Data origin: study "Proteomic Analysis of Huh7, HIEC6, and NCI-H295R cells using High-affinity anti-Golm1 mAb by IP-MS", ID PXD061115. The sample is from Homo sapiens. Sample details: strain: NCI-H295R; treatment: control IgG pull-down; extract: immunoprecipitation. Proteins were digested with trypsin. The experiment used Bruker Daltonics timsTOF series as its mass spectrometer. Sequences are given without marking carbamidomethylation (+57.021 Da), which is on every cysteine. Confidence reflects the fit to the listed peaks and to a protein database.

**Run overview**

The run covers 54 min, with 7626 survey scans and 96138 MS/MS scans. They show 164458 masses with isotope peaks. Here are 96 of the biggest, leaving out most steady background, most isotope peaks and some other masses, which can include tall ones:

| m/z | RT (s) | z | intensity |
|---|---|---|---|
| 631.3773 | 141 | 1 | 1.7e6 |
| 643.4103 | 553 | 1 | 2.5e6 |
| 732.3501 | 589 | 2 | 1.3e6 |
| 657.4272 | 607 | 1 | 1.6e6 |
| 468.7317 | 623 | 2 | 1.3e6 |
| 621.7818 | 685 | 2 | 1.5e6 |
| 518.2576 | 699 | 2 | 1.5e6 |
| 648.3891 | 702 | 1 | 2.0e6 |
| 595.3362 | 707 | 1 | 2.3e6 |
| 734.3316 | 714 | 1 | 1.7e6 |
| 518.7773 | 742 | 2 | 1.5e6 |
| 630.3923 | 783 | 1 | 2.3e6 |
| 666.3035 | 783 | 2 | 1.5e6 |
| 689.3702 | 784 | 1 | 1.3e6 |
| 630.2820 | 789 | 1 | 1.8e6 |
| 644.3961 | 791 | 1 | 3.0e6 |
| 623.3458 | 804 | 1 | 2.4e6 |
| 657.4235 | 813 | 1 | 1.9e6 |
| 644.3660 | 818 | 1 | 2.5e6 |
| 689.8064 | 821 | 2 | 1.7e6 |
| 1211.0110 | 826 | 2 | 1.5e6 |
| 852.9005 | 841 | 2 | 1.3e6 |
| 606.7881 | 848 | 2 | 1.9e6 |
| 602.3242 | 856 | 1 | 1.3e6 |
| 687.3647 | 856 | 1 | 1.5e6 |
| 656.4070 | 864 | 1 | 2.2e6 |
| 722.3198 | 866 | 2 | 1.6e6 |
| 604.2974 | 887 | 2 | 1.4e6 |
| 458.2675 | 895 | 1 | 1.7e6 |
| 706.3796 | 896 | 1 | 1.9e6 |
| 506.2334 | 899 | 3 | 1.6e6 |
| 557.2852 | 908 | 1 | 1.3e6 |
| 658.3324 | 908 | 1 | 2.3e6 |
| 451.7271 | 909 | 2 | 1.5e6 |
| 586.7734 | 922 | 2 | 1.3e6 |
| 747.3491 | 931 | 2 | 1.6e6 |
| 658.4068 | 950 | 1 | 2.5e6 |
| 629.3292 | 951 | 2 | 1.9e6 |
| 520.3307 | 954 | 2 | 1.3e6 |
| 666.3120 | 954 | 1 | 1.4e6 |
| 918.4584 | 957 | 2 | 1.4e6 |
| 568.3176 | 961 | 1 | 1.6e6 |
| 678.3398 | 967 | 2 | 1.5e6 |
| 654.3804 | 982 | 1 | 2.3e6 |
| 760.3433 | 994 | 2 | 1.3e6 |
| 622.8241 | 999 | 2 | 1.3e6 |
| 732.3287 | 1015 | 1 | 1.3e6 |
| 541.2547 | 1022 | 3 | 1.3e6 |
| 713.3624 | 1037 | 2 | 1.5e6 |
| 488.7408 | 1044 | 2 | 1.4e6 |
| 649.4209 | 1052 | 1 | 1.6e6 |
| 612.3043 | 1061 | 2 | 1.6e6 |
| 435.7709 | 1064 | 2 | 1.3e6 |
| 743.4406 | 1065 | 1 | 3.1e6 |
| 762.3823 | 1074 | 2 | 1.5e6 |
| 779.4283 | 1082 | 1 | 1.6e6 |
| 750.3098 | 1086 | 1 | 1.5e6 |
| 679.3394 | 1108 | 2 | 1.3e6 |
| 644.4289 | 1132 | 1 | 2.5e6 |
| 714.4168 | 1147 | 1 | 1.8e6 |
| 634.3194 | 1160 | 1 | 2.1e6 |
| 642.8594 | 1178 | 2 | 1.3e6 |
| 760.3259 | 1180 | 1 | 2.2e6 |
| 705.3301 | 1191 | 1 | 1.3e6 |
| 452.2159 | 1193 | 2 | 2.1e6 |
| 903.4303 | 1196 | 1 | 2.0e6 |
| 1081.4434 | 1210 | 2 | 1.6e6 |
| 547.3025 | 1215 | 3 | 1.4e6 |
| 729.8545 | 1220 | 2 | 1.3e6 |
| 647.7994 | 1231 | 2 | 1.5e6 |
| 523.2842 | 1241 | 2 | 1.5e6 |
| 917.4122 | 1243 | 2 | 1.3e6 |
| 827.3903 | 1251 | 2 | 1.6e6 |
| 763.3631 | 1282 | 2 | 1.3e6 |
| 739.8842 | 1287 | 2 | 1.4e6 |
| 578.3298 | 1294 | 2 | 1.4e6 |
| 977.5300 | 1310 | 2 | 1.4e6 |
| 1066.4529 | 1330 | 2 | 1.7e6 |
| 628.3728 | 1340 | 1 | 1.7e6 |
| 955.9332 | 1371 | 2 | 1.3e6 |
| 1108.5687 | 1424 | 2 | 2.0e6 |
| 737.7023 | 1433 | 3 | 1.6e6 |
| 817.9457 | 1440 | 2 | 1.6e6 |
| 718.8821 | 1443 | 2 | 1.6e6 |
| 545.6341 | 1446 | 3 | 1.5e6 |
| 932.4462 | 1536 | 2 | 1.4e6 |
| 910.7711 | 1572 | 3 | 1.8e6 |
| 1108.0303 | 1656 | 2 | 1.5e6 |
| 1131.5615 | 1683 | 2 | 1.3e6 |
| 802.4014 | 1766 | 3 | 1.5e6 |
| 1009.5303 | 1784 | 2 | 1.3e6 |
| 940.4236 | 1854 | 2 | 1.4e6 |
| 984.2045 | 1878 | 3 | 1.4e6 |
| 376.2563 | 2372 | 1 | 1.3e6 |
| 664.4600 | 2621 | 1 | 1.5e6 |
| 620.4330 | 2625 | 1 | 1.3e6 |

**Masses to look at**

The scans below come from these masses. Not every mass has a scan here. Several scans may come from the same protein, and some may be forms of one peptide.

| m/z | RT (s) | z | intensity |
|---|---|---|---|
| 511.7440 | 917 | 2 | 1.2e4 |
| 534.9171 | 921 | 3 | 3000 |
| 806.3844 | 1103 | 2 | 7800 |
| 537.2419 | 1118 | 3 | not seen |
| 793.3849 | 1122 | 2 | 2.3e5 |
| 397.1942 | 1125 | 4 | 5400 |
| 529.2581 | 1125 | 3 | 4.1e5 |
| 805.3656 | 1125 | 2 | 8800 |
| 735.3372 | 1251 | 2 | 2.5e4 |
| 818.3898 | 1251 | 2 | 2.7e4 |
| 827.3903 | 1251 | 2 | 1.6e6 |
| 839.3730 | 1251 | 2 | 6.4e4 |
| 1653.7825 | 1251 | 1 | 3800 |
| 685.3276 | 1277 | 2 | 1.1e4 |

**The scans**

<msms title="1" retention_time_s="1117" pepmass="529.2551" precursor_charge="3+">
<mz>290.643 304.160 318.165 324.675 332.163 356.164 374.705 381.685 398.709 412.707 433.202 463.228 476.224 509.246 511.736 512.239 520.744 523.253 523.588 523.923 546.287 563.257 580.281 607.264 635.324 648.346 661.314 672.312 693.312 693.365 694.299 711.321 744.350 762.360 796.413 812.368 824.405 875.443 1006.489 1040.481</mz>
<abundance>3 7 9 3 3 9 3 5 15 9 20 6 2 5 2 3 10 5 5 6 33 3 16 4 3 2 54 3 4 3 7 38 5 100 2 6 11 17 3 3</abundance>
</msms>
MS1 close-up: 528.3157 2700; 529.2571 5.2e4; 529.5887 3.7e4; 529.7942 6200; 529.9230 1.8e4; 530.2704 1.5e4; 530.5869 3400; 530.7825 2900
Annotated peaks:
mz,ion
304.160,y2 +ER
433.202,y3 +E
546.287,y4 +L
661.314,y5 +D
762.360,y6 +T
381.685,y6++
875.443,y7 +I
1006.489,y8 +M
672.312,y11++ +HEA
509.246,b4
580.281,b5 +A
290.643,b5++
711.321,b6 +M
356.164,b6++
824.405,b7 +I
412.707,b7++
463.228,b8++ +T
1040.481,b9 +D
520.744,b9++
744.350,y6-H2O
563.257,b5-NH3
693.312,b6-H2O
694.299,b6-NH3
511.736,b9-H2O++
796.413,a7
523.253,p-H2O+++
523.588,p-NH3+++
512.239,b9-H2O++ isotope
523.923,p-NH3+++ isotope
Leading candidate: NKHEAMITDLEER
Estimated confidence: 99%
Alternative assignments: none
Protein: Myosin-9 (MYH9, P35579)

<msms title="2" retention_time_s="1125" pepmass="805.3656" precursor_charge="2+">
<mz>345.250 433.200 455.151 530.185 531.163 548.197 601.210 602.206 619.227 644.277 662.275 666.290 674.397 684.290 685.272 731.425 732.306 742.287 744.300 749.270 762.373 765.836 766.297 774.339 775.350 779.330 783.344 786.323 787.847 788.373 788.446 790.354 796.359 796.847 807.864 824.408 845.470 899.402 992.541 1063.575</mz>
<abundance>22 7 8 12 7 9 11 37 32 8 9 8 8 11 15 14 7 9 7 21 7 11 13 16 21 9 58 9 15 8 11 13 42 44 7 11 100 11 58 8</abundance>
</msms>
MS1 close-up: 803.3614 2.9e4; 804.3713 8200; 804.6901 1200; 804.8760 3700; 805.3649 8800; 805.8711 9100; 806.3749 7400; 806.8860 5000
Annotated peaks:
mz,ion
433.200,y3 +EER
685.272,y5 +D[Cation:Al]L
786.323,y6 +T
899.402,y7 +I
684.290,y11++
824.408,b7
796.359,p-H2O++
796.847,p-NH3++
Leading candidate: NKHEAMITDLEER with an aluminium ion in place of three protons (+23.958 Da); the site is not settled
Estimated confidence: 40%
Alternative assignments: none
Protein: Myosin-9 (MYH9, P35579), if the peptide is right

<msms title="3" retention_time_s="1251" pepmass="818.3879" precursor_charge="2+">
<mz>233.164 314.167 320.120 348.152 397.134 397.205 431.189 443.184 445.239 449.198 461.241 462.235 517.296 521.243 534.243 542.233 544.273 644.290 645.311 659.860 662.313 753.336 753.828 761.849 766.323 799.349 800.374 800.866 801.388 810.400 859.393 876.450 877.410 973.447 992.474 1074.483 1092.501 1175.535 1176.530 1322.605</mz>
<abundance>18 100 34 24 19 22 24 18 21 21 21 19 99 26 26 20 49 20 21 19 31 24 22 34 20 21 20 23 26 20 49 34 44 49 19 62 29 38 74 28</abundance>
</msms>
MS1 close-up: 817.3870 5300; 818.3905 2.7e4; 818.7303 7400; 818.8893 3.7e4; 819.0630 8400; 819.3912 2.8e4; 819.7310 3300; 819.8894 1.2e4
Annotated peaks: no assignments
Leading candidate: unassigned

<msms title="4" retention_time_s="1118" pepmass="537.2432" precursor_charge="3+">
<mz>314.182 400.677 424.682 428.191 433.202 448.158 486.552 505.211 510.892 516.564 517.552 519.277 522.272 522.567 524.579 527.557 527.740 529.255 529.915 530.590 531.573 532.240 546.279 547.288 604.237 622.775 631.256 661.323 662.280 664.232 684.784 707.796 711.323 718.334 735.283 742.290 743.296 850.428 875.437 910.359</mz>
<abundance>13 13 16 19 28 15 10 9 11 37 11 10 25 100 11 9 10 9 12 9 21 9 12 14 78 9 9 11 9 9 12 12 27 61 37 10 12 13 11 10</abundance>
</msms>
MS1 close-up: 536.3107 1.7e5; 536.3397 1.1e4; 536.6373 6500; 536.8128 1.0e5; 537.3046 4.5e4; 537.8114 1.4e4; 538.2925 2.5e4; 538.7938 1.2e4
Relative to scan 1, the neutral mass is about 23.96 Da heavier. Shared peaks include scan 1's y3, y4, y5 and y7. Moved by the same mass, divided by the ion's charge: that scan's b5 to 604.237, b6 to 735.283, b7++ to 424.682.
Annotated peaks:
mz,ion
433.202,y3 +EER
546.279,y4 +L
661.323,y5 +D
875.437,y7 +IT
604.237,b5
735.283,b6 +M
424.682,b7++ +I
529.255,y4-NH3
531.573,p-NH3+++
Leading candidate: NKHEAMITDLEER with an aluminium ion in place of three protons (+23.958 Da) (unlocalised)
Estimated confidence: 90%
Alternative assignments: none
Protein: Myosin-9 (MYH9, P35579)

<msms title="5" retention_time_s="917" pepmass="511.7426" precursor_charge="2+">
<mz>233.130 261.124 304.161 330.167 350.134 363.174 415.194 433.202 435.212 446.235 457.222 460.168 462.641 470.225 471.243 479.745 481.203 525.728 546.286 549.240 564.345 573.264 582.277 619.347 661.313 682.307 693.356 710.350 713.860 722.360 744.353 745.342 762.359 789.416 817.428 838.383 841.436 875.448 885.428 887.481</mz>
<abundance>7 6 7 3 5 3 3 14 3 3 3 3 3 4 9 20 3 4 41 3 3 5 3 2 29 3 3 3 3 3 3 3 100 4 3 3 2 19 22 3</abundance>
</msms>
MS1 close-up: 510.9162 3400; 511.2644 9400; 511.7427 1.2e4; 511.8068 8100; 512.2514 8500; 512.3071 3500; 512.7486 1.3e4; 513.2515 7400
Compared with scan 1, this peptide measures about 563.27 Da lighter. Recurring here: scan 1's y2, y3, y4, y5, y6 and y7. Moved by the same mass: scan 1's b7 to 261.124 (b2 here).
Annotated peaks:
mz,ion
304.161,y2 +ER
433.202,y3 +E
546.286,y4 +L
661.313,y5 +D
762.359,y6 +T
875.448,y7 +I
261.124,b2 +M[Oxidation]I
415.194,y3-H2O
744.353,y6-H2O
745.342,y6-NH3
233.130,a2
479.745,p-CH4SO++
330.167,internal ITD
Leading candidate: M[Oxidation]ITDLEER
Estimated confidence: 99%
Alternative assignments: none
Protein: Myosin-9 (MYH9, P35579)

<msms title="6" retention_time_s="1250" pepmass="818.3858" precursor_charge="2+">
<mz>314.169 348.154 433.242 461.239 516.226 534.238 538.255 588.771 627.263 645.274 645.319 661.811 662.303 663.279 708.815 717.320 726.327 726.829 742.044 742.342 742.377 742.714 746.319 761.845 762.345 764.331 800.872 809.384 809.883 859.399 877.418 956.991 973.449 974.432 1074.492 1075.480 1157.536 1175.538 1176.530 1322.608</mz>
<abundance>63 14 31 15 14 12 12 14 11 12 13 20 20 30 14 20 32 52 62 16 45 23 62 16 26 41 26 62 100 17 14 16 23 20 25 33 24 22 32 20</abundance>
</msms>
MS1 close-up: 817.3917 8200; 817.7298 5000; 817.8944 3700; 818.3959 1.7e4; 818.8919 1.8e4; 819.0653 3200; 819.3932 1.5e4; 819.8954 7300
Annotated peaks: no assignments
Leading candidate: no peptide assigned

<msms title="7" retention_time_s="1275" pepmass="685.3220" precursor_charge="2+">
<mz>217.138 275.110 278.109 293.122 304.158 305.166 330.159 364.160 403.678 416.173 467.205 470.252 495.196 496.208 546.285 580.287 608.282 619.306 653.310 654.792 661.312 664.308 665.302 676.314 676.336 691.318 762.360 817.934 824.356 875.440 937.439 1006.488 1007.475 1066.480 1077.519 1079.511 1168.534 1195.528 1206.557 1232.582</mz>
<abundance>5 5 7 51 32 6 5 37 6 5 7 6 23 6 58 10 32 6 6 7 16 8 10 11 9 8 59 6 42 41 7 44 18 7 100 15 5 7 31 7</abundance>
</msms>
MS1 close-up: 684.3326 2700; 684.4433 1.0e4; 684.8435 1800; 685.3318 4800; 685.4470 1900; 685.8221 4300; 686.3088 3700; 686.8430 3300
Against scan 1, the neutral mass is about 216.11 Da lighter. Recurring here: scan 1's y2, y4, y5, y6, y7 and y8. Shifted by that mass: that scan's b5 to 364.160 (b3 here), b6 to 495.196 (b4 here), b7 to 608.282 (b5 here), b9 to 824.356 (b7 here).
Annotated peaks:
mz,ion
304.158,y2 +ER
546.285,y4 +LE
661.312,y5 +D
762.360,y6 +T
875.440,y7 +I
1006.488,y8 +M
1077.519,y9 +A
1206.557,y10 +E
293.122,b2 +[Delta:H(2)C(2)]-HE
364.160,b3 +A
495.196,b4 +M
608.282,b5 +I
824.356,b7 +TD
937.439,b8 +L
1066.480,b9 +E
1195.528,b10 +E
416.173,y3-NH3
275.110,b2-H2O
691.318,b6-H2O
403.678,b7-H2O++
467.205,a4
580.287,a5
676.314,p-H2O++
Leading candidate: [Delta:H(2)C(2)]-HEAMITDLEER
Estimated confidence: 85%
Alternative assignments: none
Protein: Myosin-9 (MYH9, P35579)

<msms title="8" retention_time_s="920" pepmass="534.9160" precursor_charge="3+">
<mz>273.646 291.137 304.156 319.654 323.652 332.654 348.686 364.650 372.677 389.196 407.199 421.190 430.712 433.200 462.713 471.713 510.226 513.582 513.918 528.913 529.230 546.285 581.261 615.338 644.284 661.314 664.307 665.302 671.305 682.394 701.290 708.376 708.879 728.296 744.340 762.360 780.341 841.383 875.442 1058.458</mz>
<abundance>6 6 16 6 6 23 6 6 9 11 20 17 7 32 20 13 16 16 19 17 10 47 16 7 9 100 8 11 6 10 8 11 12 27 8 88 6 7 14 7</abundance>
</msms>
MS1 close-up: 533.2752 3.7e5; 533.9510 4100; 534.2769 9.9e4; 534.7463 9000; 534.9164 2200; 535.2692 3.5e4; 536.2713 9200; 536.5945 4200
Against scan 1, the neutral mass is about 16.98 Da heavier. Recurring here: scan 1's y2, y3, y4, y5, y6 and y7. Shifted by that mass, divided by the ion's charge: that scan's b6 to 728.296, b6++ to 364.650, b7 to 841.383, b7++ to 421.190, b8++ to 471.713.
Annotated peaks:
mz,ion
304.156,y2 +ER
433.200,y3 +E
546.285,y4 +L
273.646,y4++
661.314,y5 +D
762.360,y6 +T
875.442,y7 +I
510.226,b4
581.261,b5 +A
291.137,b5++
728.296,b6 +M[Oxidation]
364.650,b6++
841.383,b7 +I
421.190,b7++
471.713,b8++ +T
529.230,b9++ +D
644.284,y5-NH3
744.340,y6-H2O
372.677,y6-H2O++
671.305,y11-H2O++
462.713,b8-H2O++
513.582,p-CH4SO+++
528.913,p-H2O+++
513.918,p-CH4SO+++ isotope
Leading candidate: N[Deamidated]KHEAM[Oxidation]ITDLEER
Estimated confidence: 80%
Alternative assignments: none
Protein: Myosin-9 (MYH9, P35579), if the peptide is right

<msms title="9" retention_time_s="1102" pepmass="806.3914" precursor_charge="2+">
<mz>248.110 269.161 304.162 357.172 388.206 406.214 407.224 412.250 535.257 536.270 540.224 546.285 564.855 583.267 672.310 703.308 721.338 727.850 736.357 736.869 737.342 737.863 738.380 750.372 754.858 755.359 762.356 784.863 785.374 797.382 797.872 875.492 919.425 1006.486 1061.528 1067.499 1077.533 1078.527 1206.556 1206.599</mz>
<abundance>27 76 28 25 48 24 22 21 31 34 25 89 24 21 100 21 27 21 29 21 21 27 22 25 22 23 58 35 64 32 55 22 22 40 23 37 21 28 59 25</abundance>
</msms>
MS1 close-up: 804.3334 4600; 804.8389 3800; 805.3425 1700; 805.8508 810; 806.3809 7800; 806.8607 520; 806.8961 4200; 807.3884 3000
Against scan 1, the neutral mass is about 26.02 Da heavier. The peaks in common include scan 1's y2, y4, y6, y8 and y11++. Moved by the same mass: that scan's b4 to 535.257, b6 to 737.342.
Annotated peaks:
mz,ion
304.162,y2 +ER
546.285,y4 +LE
762.356,y6 +TD
1006.486,y8 +MI
1077.533,y9 +A
1206.556,y10 +E
672.310,y11++ +H
736.357,y12++ +K
269.161,b2 +[Delta:H(2)C(2)]-NK
406.214,b3 +H
535.257,b4 +E
737.342,b6 +AM
727.850,y12-NH3++
388.206,b3-H2O
797.382,p-H2O++
797.872,p-NH3++
1078.527,y9 isotope
Leading candidate: [Delta:H(2)C(2)]-NKHEAMITDLEER
Estimated confidence: 70%
Alternative assignments: none
Protein: Myosin-9 (MYH9, P35579), if the peptide is right

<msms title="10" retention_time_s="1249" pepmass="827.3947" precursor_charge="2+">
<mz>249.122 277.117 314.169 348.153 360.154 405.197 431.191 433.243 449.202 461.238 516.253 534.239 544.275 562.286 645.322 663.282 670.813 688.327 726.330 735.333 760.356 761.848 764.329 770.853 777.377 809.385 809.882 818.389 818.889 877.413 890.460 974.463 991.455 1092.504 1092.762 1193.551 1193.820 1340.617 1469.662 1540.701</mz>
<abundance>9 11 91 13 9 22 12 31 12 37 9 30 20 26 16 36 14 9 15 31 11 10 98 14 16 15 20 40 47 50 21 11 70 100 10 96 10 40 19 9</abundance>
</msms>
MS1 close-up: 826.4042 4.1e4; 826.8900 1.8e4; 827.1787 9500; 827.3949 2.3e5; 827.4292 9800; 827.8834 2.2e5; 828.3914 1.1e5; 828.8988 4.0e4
Annotated peaks:
mz,ion
405.197,y3 +EEK
534.239,y4 +E
663.282,y5 +E
764.329,y6 +T
877.413,y7 +L
991.455,y8 +N
1092.504,y9 +T
1193.551,y10 +T
1340.617,y11 +F
670.813,y11++
1469.662,y12 +E
735.333,y12++
1540.701,y13 +A
770.853,y13++
314.169,b3 +IAE
461.238,b4 +F
562.286,b5 +T
777.377,b7 +TN
890.460,b8 +L
726.330,y12-H2O++
761.848,y13-H2O++
544.275,b5-H2O
645.322,b6-H2O
760.356,b7-NH3
433.243,a4
818.389,p-H2O++
818.889,p-NH3++
249.122,internal FT
277.117,internal EF
348.153,internal AEF
449.202,internal AEFT
Leading candidate: IAEFTTNLTEEEEK
Estimated confidence: 99%
Alternative assignments: none
Protein: Myosin-9 (MYH9, P35579)

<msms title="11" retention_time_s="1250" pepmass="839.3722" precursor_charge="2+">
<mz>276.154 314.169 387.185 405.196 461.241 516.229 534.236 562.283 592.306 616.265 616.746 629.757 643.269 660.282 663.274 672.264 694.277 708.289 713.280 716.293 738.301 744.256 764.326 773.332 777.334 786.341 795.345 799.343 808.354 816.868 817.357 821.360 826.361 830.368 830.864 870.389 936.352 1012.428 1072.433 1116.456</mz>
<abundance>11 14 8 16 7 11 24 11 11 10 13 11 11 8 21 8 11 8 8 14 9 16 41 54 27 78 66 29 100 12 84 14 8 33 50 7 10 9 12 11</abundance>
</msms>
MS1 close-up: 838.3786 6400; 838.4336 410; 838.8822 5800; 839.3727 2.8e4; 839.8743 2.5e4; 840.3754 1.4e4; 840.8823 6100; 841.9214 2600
Annotated peaks: no assignments
Leading candidate: no peptide assigned

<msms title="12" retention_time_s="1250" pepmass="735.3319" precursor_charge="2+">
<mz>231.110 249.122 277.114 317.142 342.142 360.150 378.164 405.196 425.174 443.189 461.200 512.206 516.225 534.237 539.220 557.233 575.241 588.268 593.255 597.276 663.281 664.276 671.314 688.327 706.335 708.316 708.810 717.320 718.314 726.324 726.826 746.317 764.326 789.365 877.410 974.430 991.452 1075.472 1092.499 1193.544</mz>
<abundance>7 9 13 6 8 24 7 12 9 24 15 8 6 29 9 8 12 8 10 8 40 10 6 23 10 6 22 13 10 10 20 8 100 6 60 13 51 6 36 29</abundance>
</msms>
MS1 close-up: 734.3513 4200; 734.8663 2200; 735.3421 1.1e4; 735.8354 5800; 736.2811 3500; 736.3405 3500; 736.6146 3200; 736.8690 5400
Against scan 10, this peptide measures about 184.13 Da lighter. The two peak together, so the shorter may have broken off the longer in the ion source. Shared peaks include that scan's y3, y4, y5, y6, y7, y8, y9 and y10. Shifted by that mass: scan 10's b4 to 277.114 (b2 here), b5 to 378.164 (b3 here), b7 to 593.255 (b5 here), b8 to 706.335 (b6 here).
Annotated peaks:
mz,ion
405.196,y3 +EEK
534.237,y4 +E
663.281,y5 +E
764.326,y6 +T
877.410,y7 +L
991.452,y8 +N
1092.499,y9 +T
1193.544,y10 +T
597.276,y10++
277.114,b2 +EF
378.164,b3 +T
593.255,b5 +TN
706.335,b6 +L
516.225,y4-H2O
746.317,y6-H2O
974.430,y8-NH3
1075.472,y9-NH3
588.268,y10-H2O++
360.150,b3-H2O
461.200,b4-H2O
575.241,b5-H2O
688.327,b6-H2O
249.122,a2
726.324,p-H2O++
317.142,internal TTN
Leading candidate: EFTTNLTEEEEK
Estimated confidence: 99%
Alternative assignments: none
Protein: Myosin-9 (MYH9, P35579)

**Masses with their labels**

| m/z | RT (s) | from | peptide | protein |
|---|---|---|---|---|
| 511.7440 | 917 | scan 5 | M[Oxidation]ITDLEER | MYH9 |
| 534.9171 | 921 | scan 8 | N[Deamidated]KHEAM[Oxidation]ITDLEER (uncertain) | MYH9, if the peptide is right |
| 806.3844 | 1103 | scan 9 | [Delta:H(2)C(2)]-NKHEAMITDLEER (uncertain) | MYH9, if the peptide is right |
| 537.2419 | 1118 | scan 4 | NKHEAMITDLEER with an aluminium ion in place of three protons (+23.958 Da); the site is not settled | MYH9 |
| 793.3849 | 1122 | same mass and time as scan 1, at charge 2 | NKHEAMITDLEER | MYH9 |
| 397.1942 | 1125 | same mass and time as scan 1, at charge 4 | NKHEAMITDLEER | MYH9 |
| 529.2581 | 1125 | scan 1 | NKHEAMITDLEER | MYH9 |
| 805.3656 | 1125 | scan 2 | NKHEAMITDLEER plus an aluminium ion in place of three protons (+23.958 Da), site not determined (only a guess) | MYH9, if the peptide is right |
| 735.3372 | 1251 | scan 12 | EFTTNLTEEEEK | MYH9 |
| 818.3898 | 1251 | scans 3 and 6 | unassigned | - |
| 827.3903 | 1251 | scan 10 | IAEFTTNLTEEEEK | MYH9 |
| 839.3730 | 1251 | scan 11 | unassigned | - |
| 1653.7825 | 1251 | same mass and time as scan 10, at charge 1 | IAEFTTNLTEEEEK | MYH9 |
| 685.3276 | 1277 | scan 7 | [Delta:H(2)C(2)]-HEAMITDLEER | MYH9 |

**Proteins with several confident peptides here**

- Scans 1, 4, 5, 7, 10 and 12: 5 peptides of Myosin-9 (MYH9, P35579). These scans cover residues 1001-1014 and 1023-1035 of its 1960 residues. Scans 2, 8 and 9 may belong here too.